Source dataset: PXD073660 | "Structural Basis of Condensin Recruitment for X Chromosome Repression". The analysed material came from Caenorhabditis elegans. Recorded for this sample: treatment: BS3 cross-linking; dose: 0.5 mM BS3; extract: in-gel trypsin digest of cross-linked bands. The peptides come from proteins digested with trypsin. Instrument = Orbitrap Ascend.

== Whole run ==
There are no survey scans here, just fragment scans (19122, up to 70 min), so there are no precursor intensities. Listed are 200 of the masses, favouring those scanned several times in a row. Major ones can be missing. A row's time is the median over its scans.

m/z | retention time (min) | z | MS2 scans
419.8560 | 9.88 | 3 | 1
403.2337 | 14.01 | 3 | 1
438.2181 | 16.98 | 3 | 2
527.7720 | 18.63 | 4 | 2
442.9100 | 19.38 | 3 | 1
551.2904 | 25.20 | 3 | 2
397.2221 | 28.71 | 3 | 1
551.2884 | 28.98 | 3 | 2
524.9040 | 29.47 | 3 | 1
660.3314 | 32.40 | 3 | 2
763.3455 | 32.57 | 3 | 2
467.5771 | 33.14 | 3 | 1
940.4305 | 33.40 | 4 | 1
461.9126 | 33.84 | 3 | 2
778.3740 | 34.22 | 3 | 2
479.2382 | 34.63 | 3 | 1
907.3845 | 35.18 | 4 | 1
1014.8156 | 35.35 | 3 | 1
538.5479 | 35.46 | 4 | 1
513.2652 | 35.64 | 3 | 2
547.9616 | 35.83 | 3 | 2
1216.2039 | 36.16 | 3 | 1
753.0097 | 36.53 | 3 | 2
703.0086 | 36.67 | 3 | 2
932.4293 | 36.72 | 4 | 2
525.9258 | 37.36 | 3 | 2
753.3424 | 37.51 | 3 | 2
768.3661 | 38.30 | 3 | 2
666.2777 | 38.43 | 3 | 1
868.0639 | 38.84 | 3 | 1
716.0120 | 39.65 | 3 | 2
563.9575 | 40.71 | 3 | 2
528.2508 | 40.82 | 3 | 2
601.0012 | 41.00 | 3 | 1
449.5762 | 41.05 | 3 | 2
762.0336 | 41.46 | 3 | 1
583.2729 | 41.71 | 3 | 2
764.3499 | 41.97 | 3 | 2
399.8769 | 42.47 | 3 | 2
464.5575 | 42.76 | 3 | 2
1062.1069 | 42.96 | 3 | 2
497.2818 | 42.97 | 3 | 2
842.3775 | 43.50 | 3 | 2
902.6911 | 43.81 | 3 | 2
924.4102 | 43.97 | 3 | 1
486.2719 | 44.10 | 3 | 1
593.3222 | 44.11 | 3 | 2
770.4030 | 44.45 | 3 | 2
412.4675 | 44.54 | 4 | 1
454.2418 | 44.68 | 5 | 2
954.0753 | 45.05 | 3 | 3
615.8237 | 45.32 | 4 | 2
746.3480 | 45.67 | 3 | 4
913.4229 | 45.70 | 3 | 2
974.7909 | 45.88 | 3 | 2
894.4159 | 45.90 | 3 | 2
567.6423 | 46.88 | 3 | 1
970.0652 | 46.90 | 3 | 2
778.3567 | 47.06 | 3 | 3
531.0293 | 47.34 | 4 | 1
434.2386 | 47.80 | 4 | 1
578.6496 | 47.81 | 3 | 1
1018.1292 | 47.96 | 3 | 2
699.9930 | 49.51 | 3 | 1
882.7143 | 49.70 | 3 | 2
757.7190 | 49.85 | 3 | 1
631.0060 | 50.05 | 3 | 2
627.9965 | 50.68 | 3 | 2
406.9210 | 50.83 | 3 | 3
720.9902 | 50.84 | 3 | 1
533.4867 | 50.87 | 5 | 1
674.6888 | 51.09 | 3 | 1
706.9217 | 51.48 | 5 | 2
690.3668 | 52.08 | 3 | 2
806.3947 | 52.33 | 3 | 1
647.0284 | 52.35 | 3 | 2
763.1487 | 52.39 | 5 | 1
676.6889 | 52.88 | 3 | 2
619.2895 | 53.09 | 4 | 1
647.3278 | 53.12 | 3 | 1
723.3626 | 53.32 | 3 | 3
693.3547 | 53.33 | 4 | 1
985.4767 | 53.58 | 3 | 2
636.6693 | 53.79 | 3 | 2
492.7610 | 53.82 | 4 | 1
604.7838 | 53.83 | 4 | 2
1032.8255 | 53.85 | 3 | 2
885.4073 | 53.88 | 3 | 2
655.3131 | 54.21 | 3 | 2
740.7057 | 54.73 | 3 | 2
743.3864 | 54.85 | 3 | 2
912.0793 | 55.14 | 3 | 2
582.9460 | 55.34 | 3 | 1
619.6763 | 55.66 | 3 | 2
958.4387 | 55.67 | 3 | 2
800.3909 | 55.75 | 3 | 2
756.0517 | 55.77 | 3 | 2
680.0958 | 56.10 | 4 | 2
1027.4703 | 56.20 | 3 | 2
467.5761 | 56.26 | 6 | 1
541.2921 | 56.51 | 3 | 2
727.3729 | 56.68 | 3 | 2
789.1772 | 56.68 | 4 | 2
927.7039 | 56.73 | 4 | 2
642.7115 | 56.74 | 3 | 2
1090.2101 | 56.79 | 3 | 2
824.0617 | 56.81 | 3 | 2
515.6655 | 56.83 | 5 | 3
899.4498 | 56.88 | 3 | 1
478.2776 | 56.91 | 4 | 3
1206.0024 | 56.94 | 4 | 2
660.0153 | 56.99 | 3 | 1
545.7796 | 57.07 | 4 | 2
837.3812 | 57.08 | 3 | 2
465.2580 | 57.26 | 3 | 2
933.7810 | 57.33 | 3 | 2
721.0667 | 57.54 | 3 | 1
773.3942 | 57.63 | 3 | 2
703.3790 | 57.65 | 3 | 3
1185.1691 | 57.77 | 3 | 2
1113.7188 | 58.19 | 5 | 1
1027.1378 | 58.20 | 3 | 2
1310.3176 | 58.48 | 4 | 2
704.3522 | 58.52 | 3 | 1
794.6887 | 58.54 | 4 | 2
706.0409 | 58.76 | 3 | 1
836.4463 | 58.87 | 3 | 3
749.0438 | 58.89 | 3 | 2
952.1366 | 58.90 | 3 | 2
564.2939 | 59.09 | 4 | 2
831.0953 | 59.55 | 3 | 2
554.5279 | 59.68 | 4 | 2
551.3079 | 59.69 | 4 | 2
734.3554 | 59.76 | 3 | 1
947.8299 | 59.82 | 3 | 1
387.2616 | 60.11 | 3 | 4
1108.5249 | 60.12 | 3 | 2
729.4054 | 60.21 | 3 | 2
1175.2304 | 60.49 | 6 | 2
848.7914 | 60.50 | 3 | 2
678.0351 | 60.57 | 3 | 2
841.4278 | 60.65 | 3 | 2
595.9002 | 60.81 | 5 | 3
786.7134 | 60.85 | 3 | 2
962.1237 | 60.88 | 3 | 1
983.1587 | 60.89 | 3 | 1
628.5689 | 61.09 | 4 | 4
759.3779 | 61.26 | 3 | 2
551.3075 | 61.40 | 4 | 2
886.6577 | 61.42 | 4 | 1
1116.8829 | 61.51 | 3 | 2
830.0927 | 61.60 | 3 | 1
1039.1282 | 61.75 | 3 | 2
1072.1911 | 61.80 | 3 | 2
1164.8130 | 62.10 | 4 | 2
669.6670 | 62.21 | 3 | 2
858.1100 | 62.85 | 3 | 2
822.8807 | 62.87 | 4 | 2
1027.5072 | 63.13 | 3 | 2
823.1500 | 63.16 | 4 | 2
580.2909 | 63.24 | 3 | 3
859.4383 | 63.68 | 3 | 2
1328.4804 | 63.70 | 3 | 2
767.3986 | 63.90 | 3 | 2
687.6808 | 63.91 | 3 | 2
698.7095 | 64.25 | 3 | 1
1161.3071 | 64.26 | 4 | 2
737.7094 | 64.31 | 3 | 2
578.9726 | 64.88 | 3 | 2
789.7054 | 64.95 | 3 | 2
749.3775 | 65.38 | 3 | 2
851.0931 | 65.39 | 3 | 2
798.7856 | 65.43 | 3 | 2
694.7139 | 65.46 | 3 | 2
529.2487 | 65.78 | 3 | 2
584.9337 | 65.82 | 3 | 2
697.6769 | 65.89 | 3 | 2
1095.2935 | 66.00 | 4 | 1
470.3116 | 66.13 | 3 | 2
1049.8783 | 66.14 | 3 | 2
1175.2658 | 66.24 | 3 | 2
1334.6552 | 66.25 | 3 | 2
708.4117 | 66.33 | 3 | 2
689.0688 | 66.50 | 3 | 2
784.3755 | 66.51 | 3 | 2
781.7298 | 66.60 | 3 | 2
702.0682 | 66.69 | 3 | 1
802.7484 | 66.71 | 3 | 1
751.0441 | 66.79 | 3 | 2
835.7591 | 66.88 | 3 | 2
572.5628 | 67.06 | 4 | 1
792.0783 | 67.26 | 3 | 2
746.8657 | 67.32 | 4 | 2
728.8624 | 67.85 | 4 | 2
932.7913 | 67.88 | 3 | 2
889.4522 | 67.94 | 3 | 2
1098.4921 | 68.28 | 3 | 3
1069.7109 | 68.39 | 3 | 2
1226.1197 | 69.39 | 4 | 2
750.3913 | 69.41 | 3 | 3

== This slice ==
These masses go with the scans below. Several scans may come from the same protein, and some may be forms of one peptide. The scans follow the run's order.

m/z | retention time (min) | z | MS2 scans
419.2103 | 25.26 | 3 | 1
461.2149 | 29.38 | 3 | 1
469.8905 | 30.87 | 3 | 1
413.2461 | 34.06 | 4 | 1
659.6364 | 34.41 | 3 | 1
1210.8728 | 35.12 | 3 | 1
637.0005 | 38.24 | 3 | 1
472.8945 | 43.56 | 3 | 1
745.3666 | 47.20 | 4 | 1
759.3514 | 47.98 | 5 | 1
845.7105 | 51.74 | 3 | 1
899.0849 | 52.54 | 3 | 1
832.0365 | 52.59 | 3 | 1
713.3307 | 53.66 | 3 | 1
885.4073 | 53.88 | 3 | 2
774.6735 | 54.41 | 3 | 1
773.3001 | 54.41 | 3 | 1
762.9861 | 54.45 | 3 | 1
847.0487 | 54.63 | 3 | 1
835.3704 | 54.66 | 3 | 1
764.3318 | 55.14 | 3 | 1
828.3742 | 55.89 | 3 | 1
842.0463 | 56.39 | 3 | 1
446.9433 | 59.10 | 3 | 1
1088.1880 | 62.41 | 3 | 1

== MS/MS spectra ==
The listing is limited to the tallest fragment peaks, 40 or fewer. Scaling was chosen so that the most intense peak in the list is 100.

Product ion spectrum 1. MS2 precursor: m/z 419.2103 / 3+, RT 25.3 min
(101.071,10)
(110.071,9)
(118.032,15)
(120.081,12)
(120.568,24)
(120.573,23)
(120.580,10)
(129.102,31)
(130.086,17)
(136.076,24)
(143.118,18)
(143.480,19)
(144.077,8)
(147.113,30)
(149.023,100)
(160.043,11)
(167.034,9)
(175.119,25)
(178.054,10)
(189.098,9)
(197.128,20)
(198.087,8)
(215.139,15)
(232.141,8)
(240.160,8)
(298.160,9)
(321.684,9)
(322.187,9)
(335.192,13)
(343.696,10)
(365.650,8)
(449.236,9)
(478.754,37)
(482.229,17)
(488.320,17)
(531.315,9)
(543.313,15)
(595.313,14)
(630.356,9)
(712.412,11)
Matched peaks: nothing assigned
Shortlist: no peptide assigned

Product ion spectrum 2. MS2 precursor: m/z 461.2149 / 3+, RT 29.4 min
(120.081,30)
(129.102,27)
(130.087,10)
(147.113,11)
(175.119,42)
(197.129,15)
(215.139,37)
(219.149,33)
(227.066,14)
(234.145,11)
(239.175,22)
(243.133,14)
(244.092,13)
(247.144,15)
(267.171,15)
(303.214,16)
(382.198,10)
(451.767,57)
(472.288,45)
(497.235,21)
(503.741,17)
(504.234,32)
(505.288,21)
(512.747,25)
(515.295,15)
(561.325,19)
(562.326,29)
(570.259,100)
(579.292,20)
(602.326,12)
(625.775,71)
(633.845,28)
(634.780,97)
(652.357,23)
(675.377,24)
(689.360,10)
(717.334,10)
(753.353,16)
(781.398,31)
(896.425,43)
Matched peaks: 175.119 [y1+], 303.214 [y2+], 505.288 [y3+], 652.357 [y4+], 781.398 [y5+], 896.425 [y6+], 512.747 [y7++], 570.259 [y8++], 634.780 [y9++], 243.133 [b2+], 382.198 [y5-H2O++], 503.741 [y7-H2O++], 504.234 [y7-NH3++], 625.775 [y9-H2O++], 215.139 [a2+], 244.092 [internal DQ], 120.081 [imm. F]
Shortlist:
  IEDQDEFW(ox)KR - 90%
Protein: Condensin complex subunit dpy-26 (dpy-26, G5EGE9)

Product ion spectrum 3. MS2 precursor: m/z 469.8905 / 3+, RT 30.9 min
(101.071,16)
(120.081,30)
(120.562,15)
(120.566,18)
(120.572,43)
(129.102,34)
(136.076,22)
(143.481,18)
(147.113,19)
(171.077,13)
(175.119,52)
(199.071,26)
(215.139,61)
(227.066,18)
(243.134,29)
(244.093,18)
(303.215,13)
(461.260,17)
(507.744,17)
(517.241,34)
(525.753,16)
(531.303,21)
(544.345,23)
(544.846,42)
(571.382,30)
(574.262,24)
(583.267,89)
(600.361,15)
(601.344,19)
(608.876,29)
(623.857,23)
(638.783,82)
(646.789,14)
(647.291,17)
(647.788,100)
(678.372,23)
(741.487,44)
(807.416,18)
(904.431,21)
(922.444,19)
Matched peaks: nothing assigned
Shortlist: unknown

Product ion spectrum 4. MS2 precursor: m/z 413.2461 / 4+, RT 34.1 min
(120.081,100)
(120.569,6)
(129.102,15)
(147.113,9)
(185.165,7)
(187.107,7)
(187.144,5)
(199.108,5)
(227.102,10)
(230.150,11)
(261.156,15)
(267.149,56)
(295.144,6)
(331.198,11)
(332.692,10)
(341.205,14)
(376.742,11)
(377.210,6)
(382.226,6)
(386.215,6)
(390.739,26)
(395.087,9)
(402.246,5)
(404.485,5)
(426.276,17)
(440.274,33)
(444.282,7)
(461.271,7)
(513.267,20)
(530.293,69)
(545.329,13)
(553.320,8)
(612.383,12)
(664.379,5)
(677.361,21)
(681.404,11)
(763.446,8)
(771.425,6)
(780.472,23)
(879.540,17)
Matched peaks: nothing assigned
Shortlist: no reliable match

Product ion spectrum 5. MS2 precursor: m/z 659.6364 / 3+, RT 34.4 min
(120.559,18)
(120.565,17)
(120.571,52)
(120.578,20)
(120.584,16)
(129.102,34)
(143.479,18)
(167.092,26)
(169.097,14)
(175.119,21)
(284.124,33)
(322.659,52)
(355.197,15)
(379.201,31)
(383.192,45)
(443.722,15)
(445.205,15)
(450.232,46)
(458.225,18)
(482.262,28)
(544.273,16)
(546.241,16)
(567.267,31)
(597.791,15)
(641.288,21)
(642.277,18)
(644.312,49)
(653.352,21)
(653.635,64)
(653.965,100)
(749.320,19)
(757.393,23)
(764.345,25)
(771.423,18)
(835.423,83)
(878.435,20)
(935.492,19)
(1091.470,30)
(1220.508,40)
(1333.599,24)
Matched peaks: nothing assigned
Shortlist: no peptide assigned

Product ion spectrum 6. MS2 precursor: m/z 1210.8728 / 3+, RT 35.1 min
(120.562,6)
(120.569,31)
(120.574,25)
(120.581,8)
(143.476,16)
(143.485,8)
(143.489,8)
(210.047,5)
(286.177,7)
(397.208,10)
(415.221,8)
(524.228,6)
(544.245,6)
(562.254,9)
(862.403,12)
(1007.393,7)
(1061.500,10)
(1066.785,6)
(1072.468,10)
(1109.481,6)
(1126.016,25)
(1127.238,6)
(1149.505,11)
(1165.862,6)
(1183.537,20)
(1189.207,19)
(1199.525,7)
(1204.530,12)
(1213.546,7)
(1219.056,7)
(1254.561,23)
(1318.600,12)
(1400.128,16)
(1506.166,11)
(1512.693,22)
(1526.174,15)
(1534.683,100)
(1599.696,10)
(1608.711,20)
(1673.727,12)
Matched peaks: nothing assigned
Shortlist: none found

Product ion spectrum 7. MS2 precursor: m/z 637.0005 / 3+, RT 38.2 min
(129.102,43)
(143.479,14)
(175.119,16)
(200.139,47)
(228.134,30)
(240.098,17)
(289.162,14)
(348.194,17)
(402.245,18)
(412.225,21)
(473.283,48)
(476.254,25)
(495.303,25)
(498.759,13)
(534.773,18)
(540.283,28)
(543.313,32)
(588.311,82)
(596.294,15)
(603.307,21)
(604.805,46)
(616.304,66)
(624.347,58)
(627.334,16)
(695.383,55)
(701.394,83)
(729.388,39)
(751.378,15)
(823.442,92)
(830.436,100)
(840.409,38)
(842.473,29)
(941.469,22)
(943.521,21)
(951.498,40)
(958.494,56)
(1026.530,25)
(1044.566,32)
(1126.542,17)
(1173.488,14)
Matched peaks: 175.119 [y1+], 289.162 [y2+], 402.245 [y3+], 473.283 [y4+], 588.311 [y5+], 701.394 [y6+], 830.436 [y7+], 958.494 [y8+], 495.303 [b4+], 624.347 [b5+], 695.383 [b6+], 348.194 [b6++], 823.442 [b7+], 412.225 [b7++], 951.498 [b8+], 476.254 [b8++], 540.283 [b9++], 604.805 [b10++], 941.469 [y8-NH3+], 534.773 [y9-H2O++], 596.294 [b10-NH3++], 200.139 [internal LN-CO], 228.134 [internal LN]
Shortlist:
  RPQIEAQQQELDALNR - 75%

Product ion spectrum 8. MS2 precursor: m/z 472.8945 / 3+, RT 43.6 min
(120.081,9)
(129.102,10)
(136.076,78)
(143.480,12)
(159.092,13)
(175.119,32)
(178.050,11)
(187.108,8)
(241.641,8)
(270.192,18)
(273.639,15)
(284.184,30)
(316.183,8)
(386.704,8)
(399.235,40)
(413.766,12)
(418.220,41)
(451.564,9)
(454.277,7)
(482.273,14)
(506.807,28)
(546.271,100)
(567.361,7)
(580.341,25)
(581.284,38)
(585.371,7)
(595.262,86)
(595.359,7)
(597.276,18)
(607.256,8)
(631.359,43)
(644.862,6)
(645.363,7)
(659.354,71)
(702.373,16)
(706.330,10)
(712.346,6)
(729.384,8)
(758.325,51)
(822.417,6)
Matched peaks: nothing assigned
Shortlist: no peptide assigned

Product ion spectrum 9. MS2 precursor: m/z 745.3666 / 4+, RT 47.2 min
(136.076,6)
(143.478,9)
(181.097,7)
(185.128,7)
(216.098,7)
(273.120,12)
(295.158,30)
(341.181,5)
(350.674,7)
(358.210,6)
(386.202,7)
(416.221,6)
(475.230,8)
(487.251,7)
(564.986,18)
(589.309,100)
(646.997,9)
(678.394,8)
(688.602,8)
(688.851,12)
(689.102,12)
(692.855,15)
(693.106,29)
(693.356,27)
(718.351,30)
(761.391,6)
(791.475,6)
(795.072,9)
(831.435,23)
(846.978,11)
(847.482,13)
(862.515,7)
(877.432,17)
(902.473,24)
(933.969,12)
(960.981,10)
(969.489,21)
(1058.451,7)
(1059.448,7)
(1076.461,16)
Matched peaks: nothing assigned
Shortlist: no confident match

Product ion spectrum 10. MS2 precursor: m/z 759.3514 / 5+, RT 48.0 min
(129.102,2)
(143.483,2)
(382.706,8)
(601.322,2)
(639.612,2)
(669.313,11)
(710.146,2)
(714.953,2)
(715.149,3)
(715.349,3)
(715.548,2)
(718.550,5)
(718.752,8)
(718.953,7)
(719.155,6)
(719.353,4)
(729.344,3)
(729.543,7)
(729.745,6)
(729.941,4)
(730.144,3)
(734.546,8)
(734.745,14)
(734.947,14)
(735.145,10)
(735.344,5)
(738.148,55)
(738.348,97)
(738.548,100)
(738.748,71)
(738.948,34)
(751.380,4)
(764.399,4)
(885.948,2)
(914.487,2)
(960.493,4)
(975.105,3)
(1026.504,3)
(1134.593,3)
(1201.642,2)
Matched peaks: nothing assigned
Shortlist: no reliable match

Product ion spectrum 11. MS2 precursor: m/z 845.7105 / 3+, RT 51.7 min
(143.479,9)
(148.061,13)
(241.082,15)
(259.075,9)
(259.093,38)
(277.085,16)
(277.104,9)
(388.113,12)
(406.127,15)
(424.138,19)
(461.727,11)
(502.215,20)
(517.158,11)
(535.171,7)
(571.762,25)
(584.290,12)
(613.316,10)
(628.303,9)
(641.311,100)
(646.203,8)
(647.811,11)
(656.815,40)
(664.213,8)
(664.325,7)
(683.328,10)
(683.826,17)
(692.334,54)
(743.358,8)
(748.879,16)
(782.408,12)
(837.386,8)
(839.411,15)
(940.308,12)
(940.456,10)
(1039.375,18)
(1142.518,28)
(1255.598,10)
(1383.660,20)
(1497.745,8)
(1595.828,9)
Matched peaks: 148.061 [y1+], 277.104 [y2+], 424.138 [y3+], 940.308 [y7+], 1039.375 [y8+], 641.311 [b7+], 839.411 [b9+], 940.456 [b10+], 1142.518 [b12+], 571.762 [b12++], 1255.598 [b13+], 628.303 [b13++], 656.815 [b14++], 1383.660 [b15+], 692.334 [b15++], 748.879 [b16++], 259.093 [y2-H2O+], 406.127 [y3-H2O+], 535.171 [y4-H2O+], 664.213 [y5-H2O+], 461.727 [b10-H2O++], 647.811 [b14-H2O++], 683.328 [b15-H2O++], 683.826 [b15-NH3++], 613.316 [a7+], 259.075 [internal EM(ox)-H2O], 277.085 [internal EM(ox)], 502.215 [internal PTTSD]
Shortlist:
  (cam)-GRGAGGQPTTSDLGAIVEEEEM(ox)EE - 55%
Protein: Condensin complex subunit dpy-26 (dpy-26, G5EGE9), if the peptide is right

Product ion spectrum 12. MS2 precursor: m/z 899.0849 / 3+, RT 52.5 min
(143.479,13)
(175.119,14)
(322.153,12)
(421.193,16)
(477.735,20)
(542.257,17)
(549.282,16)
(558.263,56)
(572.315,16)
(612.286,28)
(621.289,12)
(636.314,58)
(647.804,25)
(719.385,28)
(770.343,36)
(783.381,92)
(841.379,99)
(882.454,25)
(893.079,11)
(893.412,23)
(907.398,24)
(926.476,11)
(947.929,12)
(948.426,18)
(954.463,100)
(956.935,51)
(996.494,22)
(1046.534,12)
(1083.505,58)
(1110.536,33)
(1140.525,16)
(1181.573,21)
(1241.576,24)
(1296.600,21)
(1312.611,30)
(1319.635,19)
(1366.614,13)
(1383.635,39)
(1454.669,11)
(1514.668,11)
Matched peaks: 175.119 [y1+], 322.153 [y2+], 549.282 [y4+], 636.314 [y5+], 783.381 [y6+], 882.454 [y7+], 996.494 [y8+], 1110.536 [y9+], 1181.573 [y10+], 1296.600 [y11+], 1383.635 [y12+], 1454.669 [y13+], 558.263 [b4+], 770.343 [b6+], 841.379 [b7+], 421.193 [b7++], 954.463 [b8+], 477.735 [b8++], 1083.505 [b9+], 542.257 [b9++], 1140.525 [b10+], 1241.576 [b11+], 621.289 [b11++], 1312.611 [b12+], 1514.668 [b14+], 907.398 [b17++], 956.935 [b18++], 572.315 [y5-CH4SO+], 719.385 [y6-CH4SO+], 1046.534 [y9-CH4SO+], 1319.635 [y12-CH4SO+], 1366.614 [y12-NH3+], 612.286 [b11-H2O++], 647.804 [b12-H2O++], 947.929 [b18-H2O++], 948.426 [b18-NH3++], 893.079 [parent-H2O+++], 893.412 [parent-NH3+++]
Shortlist:
  (cam)-RTQDPDAIEGTASDANNVFSNLM(ox)R - 40%
  RTQD(cam)PDAIEGTASDANNVFSNLM(ox)R - 30%
Localization is not certain.
Protein: Condensin complex subunit dpy-26 (dpy-26, G5EGE9), if the peptide is right

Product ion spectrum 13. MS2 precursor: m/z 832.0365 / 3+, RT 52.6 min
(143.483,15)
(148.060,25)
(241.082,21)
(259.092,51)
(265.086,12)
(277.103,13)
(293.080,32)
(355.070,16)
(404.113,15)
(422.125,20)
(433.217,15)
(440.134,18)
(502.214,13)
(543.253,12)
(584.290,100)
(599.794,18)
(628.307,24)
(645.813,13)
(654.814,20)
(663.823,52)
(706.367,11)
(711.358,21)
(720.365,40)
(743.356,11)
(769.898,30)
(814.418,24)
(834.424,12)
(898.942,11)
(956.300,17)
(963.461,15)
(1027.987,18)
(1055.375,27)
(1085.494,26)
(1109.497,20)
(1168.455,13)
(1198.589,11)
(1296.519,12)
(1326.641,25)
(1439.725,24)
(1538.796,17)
Matched peaks: 148.060 [y1+], 277.103 [y2+], 440.134 [y3+], 956.300 [y7+], 1055.375 [y8+], 1168.455 [y9+], 1296.519 [y11+], 584.290 [b7+], 1085.494 [b12+], 543.253 [b12++], 1198.589 [b13+], 599.794 [b13++], 628.307 [b14++], 1326.641 [b15+], 663.823 [b15++], 1439.725 [b16+], 720.365 [b16++], 1538.796 [b17+], 769.898 [b17++], 834.424 [b18++], 898.942 [b19++], 963.461 [b20++], 1027.987 [b21++], 1109.497 [b22++], 259.092 [y2-H2O+], 422.125 [y3-H2O+], 433.217 [b10-H2O++], 654.814 [b15-H2O++], 711.358 [b16-H2O++], 265.086 [internal EM(diox)-CO], 293.080 [internal EM(diox)], 502.214 [internal PTTSD]
Shortlist:
  GRGAGGQPTTSDLGAIVEEEEM(diox)EE - 90%
Protein: Condensin complex subunit dpy-26 (dpy-26, G5EGE9)

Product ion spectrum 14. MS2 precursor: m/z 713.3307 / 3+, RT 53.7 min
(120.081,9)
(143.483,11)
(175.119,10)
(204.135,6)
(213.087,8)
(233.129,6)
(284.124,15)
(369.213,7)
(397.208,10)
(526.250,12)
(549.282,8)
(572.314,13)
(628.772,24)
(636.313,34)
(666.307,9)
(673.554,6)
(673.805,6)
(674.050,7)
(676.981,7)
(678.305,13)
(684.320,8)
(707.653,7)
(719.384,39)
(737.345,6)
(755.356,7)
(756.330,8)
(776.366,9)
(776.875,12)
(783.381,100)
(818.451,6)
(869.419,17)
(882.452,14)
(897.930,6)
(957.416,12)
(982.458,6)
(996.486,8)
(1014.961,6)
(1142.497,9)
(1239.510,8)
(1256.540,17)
Matched peaks: 175.119 [y1+], 549.282 [y4+], 636.313 [y5+], 783.381 [y6+], 882.452 [y7+], 996.486 [y8+], 213.087 [b2+], 284.124 [b3+], 397.208 [b4+], 526.250 [b5+], 684.320 [b7+], 755.356 [b8+], 957.416 [b10+], 1142.497 [b12+], 1256.540 [b13+], 572.314 [y5-CH4SO+], 719.384 [y6-CH4SO+], 818.451 [y7-CH4SO+], 666.307 [b7-H2O+], 737.345 [b8-H2O+], 1239.510 [b13-NH3+], 369.213 [a4+], 707.653 [parent-NH3+++], 120.081 [imm. F]
Shortlist:
  PDAIEGTASDANNVFSNLM(ox)R - 99%
Protein: Condensin complex subunit dpy-26 (dpy-26, G5EGE9)

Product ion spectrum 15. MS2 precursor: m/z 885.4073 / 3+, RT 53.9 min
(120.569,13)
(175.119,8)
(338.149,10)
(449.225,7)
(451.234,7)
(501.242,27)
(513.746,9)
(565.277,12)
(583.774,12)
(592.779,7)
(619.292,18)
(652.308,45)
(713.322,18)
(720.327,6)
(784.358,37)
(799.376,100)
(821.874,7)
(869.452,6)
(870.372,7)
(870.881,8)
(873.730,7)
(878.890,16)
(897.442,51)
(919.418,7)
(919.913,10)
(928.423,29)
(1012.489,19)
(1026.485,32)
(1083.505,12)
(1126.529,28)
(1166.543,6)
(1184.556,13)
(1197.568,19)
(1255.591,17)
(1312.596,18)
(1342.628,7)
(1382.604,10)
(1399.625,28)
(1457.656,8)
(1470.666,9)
Matched peaks: 175.119 [y1+], 338.149 [y2+], 451.234 [y3+], 565.277 [y4+], 652.308 [y5+], 799.376 [y6+], 1012.489 [y8+], 1126.529 [y9+], 1197.568 [y10+], 1312.596 [y11+], 1399.625 [y12+], 1470.666 [y13+], 501.242 [b4+], 713.322 [b6+], 784.358 [b7+], 897.442 [b8+], 449.225 [b8++], 1026.485 [b9+], 513.746 [b9++], 1083.505 [b10+], 1184.556 [b11+], 592.779 [b11++], 1255.591 [b12+], 1342.628 [b13+], 1457.656 [b14+], 821.874 [b16++], 878.890 [b17++], 928.423 [b18++], 1382.604 [y12-NH3+], 870.881 [y16-NH3++], 1166.543 [b11-H2O+], 583.774 [b11-H2O++], 619.292 [b12-H2O++], 720.327 [b14-H2O++], 870.372 [b17-NH3++], 919.418 [b18-H2O++], 919.913 [b18-NH3++], 869.452 [a8+]
Shortlist:
  RTQDPDAIEGTASDANNVFSNLM(diox)R - 90%
Protein: Condensin complex subunit dpy-26 (dpy-26, G5EGE9)

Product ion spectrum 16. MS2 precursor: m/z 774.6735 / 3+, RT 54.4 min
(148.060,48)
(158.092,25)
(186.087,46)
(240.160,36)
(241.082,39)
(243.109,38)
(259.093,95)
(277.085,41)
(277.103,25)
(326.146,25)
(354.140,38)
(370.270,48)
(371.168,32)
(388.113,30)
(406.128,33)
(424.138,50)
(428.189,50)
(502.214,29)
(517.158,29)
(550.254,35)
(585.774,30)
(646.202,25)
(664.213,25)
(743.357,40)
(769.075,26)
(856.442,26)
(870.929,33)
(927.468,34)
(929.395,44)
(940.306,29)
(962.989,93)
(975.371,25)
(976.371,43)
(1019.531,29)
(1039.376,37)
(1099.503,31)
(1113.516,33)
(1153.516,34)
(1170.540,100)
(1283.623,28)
Matched peaks: 148.060 [y1+], 277.103 [y2+], 424.138 [y3+], 940.306 [y7+], 1039.376 [y8+], 186.087 [b3+], 243.109 [b4+], 371.168 [b5+], 929.395 [b10+], 1099.503 [b12+], 1170.540 [b13+], 1283.623 [b14+], 259.093 [y2-H2O+], 406.128 [y3-H2O+], 664.213 [y5-H2O+], 354.140 [b5-NH3+], 1153.516 [b13-NH3+], 158.092 [a3+], 277.085 [internal EM(ox)]
Shortlist:
  GAGGQPTTSD(cam)LGAIVEEEEM(ox)EE - 20%
  (cam)-GAGGQPTTSDLGAIVEEEEM(ox)EE - 10%
Localization is not certain.
Protein: Condensin complex subunit dpy-26 (dpy-26, G5EGE9), if the peptide is right

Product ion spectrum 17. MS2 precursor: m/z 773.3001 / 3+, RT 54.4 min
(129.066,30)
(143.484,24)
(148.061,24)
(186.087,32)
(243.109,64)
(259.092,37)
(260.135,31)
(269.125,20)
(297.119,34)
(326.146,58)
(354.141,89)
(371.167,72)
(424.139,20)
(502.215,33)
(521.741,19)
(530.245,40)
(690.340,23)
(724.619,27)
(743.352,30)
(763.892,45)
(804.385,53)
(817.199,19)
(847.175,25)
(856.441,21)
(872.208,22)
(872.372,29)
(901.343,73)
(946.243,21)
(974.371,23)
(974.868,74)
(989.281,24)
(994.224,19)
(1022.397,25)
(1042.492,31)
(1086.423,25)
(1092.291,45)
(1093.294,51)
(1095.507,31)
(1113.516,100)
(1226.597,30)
Matched peaks: 148.061 [y1+], 424.139 [y3+], 1092.291 [y8+], 129.066 [b2+], 186.087 [b3+], 243.109 [b4+], 371.167 [b5+], 872.372 [b10+], 1113.516 [b13+], 1226.597 [b14+], 259.092 [y2-H2O+], 354.141 [b5-NH3+], 1095.507 [b13-H2O+], 502.215 [internal PTTSD], 1093.294 [y8+ iso1]
Shortlist:
  GAGGQPTTSDLGAIVEEEEM(ox)EE and an iron(III) ion in place of three protons (+52.911 Da), position not fixed by the fragments - 40%
Protein: Condensin complex subunit dpy-26 (dpy-26, G5EGE9), if the peptide is right

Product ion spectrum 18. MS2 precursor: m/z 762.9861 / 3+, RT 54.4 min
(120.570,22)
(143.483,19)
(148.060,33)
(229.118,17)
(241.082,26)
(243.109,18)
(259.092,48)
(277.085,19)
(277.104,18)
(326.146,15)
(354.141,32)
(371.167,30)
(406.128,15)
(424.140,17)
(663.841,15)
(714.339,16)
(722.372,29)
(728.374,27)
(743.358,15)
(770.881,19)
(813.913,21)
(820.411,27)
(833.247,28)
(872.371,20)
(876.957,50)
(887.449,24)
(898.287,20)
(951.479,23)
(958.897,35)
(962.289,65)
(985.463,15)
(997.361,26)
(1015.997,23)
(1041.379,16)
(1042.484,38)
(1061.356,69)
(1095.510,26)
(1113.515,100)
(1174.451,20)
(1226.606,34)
Matched peaks: 148.060 [y1+], 277.104 [y2+], 424.140 [y3+], 833.247 [y6+], 962.289 [y7+], 1061.356 [y8+], 1174.451 [y9+], 243.109 [b4+], 371.167 [b5+], 872.371 [b10+], 985.463 [b11+], 1042.484 [b12+], 1113.515 [b13+], 1226.606 [b14+], 259.092 [y2-H2O+], 406.128 [y3-H2O+], 898.287 [y7-CH4SO+], 997.361 [y8-CH4SO+], 354.141 [b5-NH3+], 1095.510 [b13-H2O+], 229.118 [internal DL], 277.085 [internal EM(ox)]
Shortlist:
  GAGGQPTTSDLGAIVEEEEM(ox)EE + a sodium ion in place of a proton (+21.982 Da) (site open) - 90%
Protein: Condensin complex subunit dpy-26 (dpy-26, G5EGE9)

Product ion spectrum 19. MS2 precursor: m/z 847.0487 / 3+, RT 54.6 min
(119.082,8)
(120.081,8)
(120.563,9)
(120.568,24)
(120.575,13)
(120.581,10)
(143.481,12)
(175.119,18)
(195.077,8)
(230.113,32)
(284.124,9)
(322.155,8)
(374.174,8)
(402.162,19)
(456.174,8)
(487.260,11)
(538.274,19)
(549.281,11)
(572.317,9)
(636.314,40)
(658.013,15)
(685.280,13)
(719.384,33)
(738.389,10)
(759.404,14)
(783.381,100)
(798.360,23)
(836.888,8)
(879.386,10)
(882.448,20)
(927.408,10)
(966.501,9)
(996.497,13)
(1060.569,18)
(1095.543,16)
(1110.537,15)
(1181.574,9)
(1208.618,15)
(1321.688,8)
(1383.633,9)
Against scan 14, this peptide measures about 401.15 Da heavier. Shared peaks include scan 14's y1+, y4+, y5+, y6+, y7+ and y8+. Shifted by that mass: scan 14's b3+ to 685.280 (b6+ here), b4+ to 798.360 (b7+ here), b5+ to 927.408 (b8+ here).
Matched peaks: 175.119 [y1+], 322.155 [y2+], 549.281 [y4+], 636.314 [y5+], 783.381 [y6+], 882.448 [y7+], 996.497 [y8+], 1110.537 [y9+], 1181.574 [y10+], 1383.633 [y12+], 230.113 [b2+], 402.162 [b3+], 685.280 [b6+], 798.360 [b7+], 927.408 [b8+], 572.317 [y5-CH4SO+], 719.384 [y6-CH4SO+], 284.124 [internal PDA], 456.174 [internal D(cam)PDA], 120.081 [imm. F]
Shortlist:
  TQD(cam)PDAIEGTASDANNVFSNLM(ox)R - 70%
  (cam)-TQDPDAIEGTASDANNVFSNLM(ox)R - 20%
Localization is not certain.
Protein: Condensin complex subunit dpy-26 (dpy-26, G5EGE9)

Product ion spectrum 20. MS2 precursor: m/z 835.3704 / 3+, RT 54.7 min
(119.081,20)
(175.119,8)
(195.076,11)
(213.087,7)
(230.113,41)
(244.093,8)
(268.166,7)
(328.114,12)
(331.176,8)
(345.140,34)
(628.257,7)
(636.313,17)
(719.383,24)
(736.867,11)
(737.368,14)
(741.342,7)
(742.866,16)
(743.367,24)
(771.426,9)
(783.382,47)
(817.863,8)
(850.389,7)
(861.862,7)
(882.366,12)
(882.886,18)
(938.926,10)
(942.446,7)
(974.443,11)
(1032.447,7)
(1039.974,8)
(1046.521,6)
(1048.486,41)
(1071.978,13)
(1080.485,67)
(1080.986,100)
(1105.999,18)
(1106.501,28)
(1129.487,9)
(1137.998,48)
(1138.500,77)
Matched peaks: 175.119 [y1+], 636.313 [y5+], 783.382 [y6+], 817.863 [y15++], 938.926 [y17++], 974.443 [y18++], 1080.485 [y20++], 1137.998 [y21++], 230.113 [b2+], 345.140 [b3+], 628.257 [b6+], 741.342 [b7+], 719.383 [y6-CH4SO+], 942.446 [y18-CH4SO++], 1048.486 [y20-CH4SO++], 1071.978 [y20-NH3++], 1105.999 [y21-CH4SO++], 1129.487 [y21-NH3++], 213.087 [b2-NH3+], 328.114 [b3-NH3+], 244.093 [internal QD], 1080.986 [y20++ iso1], 1106.501 [y21-CH4SO++ iso1], 1138.500 [y21++ iso1]
Shortlist:
  TQDPDAIEGTASDANNVFSNLM(ox)R with a sodium ion in place of a proton (+21.982 Da) (unlocalised) - 40%
Protein: Condensin complex subunit dpy-26 (dpy-26, G5EGE9), if the peptide is right

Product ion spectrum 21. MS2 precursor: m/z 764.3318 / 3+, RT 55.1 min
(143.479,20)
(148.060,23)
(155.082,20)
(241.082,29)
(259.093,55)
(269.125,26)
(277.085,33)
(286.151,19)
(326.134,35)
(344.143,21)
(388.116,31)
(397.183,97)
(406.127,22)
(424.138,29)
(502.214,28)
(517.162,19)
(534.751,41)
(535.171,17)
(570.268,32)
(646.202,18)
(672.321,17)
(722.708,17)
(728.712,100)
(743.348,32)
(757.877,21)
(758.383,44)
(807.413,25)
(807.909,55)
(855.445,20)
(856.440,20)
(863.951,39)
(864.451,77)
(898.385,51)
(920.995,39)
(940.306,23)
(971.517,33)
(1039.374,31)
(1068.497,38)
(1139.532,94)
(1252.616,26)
Matched peaks: 148.060 [y1+], 424.138 [y3+], 940.306 [y7+], 1039.374 [y8+], 155.082 [b2+], 269.125 [b4+], 397.183 [b5+], 898.385 [b10+], 1068.497 [b12+], 1139.532 [b13+], 1252.616 [b14+], 259.093 [y2-H2O+], 406.127 [y3-H2O+], 535.171 [y4-H2O+], 502.214 [internal PTTSD]
Shortlist:
  (+26)-GAGGQPTTSDLGAIVEEEEM(ox)EE - 40%
Protein: Condensin complex subunit dpy-26 (dpy-26, G5EGE9), if the peptide is right

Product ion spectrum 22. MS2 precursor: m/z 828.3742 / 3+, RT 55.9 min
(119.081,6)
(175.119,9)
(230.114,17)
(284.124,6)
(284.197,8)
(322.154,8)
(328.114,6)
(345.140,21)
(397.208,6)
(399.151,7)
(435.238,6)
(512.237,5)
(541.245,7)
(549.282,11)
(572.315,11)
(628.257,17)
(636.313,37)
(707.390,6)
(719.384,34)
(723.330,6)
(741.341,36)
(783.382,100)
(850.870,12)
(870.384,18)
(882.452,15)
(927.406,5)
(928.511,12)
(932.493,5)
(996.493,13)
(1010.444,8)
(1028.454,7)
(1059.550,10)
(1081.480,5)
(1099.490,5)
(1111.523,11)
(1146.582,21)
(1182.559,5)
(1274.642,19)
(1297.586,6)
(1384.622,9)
Compared with scan 14, the neutral mass is about 345.13 Da heavier. Shared peaks include that scan's y1+, y4+, y5+, y6+, y7+ and y8+.
Matched peaks: 175.119 [y1+], 322.154 [y2+], 435.238 [y3+], 549.282 [y4+], 636.313 [y5+], 783.382 [y6+], 882.452 [y7+], 996.493 [y8+], 1111.523 [y9+], 1182.559 [y10+], 1297.586 [y11+], 1384.622 [y12+], 230.114 [b2+], 345.140 [b3+], 628.257 [b6+], 741.341 [b7+], 870.384 [b8+], 927.406 [b9+], 1028.454 [b10+], 1099.490 [b11+], 572.315 [y5-CH4SO+], 719.384 [y6-CH4SO+], 932.493 [y8-CH4SO+], 328.114 [b3-NH3+], 723.330 [b7-H2O+], 1010.444 [b10-H2O+], 1081.480 [b11-H2O+], 284.124 [internal PDA], 397.208 [internal PDAI], 399.151 [internal DPDA]
Shortlist:
  TQDPDAIEGTASDAN(deam)NVFSNLM(ox)R - 98%
Protein: Condensin complex subunit dpy-26 (dpy-26, G5EGE9)

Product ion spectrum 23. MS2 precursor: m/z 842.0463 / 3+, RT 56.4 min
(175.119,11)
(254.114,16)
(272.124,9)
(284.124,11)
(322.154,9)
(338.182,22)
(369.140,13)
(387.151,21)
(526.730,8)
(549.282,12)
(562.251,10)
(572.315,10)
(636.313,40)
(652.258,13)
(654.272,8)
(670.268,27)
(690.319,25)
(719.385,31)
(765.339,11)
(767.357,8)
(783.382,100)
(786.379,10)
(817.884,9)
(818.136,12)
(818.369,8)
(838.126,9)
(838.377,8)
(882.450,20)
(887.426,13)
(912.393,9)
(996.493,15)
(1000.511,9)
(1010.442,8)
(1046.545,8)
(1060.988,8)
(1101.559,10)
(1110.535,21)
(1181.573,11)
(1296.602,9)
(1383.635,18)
Against scan 22, the neutral mass is about 41.02 Da heavier. Shared peaks include that scan's y1+, y2+, y4+, y5+, y6+, y7+ and y8+.
Matched peaks: 175.119 [y1+], 322.154 [y2+], 549.282 [y4+], 636.313 [y5+], 783.382 [y6+], 882.450 [y7+], 996.493 [y8+], 1110.535 [y9+], 1181.573 [y10+], 1296.602 [y11+], 1383.635 [y12+], 272.124 [b2+], 387.151 [b3+], 670.268 [b6+], 912.393 [b8+], 572.315 [y5-CH4SO+], 719.385 [y6-CH4SO+], 1046.545 [y9-CH4SO+], 1060.988 [y20-NH3++], 254.114 [b2-H2O+], 369.140 [b3-H2O+], 652.258 [b6-H2O+], 765.339 [b7-H2O+], 284.124 [internal PDA]
Shortlist:
  (ac)-TQDPDAIEGTASDANNVFSNLM(ox)R - 85%
Protein: Condensin complex subunit dpy-26 (dpy-26, G5EGE9)

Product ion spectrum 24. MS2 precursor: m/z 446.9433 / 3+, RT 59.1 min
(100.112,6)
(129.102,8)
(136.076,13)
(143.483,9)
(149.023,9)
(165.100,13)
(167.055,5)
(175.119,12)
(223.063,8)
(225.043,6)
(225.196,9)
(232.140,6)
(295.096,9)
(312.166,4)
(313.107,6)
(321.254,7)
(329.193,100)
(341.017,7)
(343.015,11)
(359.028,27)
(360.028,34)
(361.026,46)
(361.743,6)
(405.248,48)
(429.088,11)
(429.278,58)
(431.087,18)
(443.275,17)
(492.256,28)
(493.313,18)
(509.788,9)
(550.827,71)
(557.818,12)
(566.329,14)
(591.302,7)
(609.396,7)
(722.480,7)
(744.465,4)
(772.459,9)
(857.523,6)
Matched peaks: 772.459 [y6+], 443.275 [y7++], 129.102 [y1-H2O+]
Shortlist:
  KIPDLDRLLQK - 45%
Protein: DNA mismatch repair protein (msh-6, Q9N3T8), if the peptide is right

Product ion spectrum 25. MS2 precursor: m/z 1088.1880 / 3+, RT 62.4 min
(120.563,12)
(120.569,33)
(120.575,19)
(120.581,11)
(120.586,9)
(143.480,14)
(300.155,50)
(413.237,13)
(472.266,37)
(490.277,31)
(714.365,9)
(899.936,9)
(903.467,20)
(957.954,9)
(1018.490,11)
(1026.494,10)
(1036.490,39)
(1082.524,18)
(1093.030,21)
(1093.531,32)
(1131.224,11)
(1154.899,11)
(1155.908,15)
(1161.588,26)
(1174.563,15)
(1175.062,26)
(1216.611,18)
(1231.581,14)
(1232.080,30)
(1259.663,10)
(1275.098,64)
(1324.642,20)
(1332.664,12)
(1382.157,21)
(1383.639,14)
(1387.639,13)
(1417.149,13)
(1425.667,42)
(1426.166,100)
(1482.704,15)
Matched peaks: nothing assigned
Shortlist: no peptide assigned

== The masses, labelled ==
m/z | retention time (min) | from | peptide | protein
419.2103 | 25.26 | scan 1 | unassigned | -
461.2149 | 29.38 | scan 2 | IEDQDEFW(ox)KR | dpy-26
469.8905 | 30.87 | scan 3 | unassigned | -
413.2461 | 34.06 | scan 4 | unassigned | -
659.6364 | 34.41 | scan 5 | unassigned | -
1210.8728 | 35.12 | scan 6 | unassigned | -
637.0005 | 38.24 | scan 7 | RPQIEAQQQELDALNR (uncertain) | -
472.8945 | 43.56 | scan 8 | unassigned | -
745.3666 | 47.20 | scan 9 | unassigned | -
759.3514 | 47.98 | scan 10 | unassigned | -
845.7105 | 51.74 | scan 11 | (cam)-GRGAGGQPTTSDLGAIVEEEEM(ox)EE (uncertain) | dpy-26, if the peptide is right
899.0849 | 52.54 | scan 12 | (cam)-RTQDPDAIEGTASDANNVFSNLM(ox)R (only a guess) | dpy-26, if the peptide is right
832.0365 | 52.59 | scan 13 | GRGAGGQPTTSDLGAIVEEEEM(diox)EE | dpy-26
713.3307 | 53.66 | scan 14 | PDAIEGTASDANNVFSNLM(ox)R | dpy-26
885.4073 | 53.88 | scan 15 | RTQDPDAIEGTASDANNVFSNLM(diox)R | dpy-26
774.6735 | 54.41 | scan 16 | GAGGQPTTSD(cam)LGAIVEEEEM(ox)EE (only a guess) | dpy-26, if the peptide is right
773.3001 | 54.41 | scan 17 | GAGGQPTTSDLGAIVEEEEM(ox)EE and an iron(III) ion in place of three protons (+52.911 Da), position not fixed by the fragments (only a guess) | dpy-26, if the peptide is right
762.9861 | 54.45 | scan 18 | GAGGQPTTSDLGAIVEEEEM(ox)EE, carrying a sodium ion in place of a proton (+21.982 Da) at an undetermined site | dpy-26
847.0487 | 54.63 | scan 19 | TQD(cam)PDAIEGTASDANNVFSNLM(ox)R (site uncertain) | dpy-26
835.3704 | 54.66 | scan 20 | TQDPDAIEGTASDANNVFSNLM(ox)R and a sodium ion in place of a proton (+21.982 Da), position not fixed by the fragments (only a guess) | dpy-26, if the peptide is right
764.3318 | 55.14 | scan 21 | (+26)-GAGGQPTTSDLGAIVEEEEM(ox)EE (only a guess) | dpy-26, if the peptide is right
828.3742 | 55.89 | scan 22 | TQDPDAIEGTASDAN(deam)NVFSNLM(ox)R | dpy-26
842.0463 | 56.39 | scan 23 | (ac)-TQDPDAIEGTASDANNVFSNLM(ox)R | dpy-26
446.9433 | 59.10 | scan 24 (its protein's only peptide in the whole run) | KIPDLDRLLQK (only a guess) | msh-6, if the peptide is right (rests on one peptide)
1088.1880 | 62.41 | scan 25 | unassigned | -

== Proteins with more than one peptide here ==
- Scans 2, 13, 14, 15, 18, 19, 22 and 23: 6 peptides of Condensin complex subunit dpy-26 (dpy-26, G5EGE9). These scans cover residues 1198-1230 and 1240-1263 of its 1263 residues. Scans 11, 12, 16, 17, 20 and 21 may belong here too.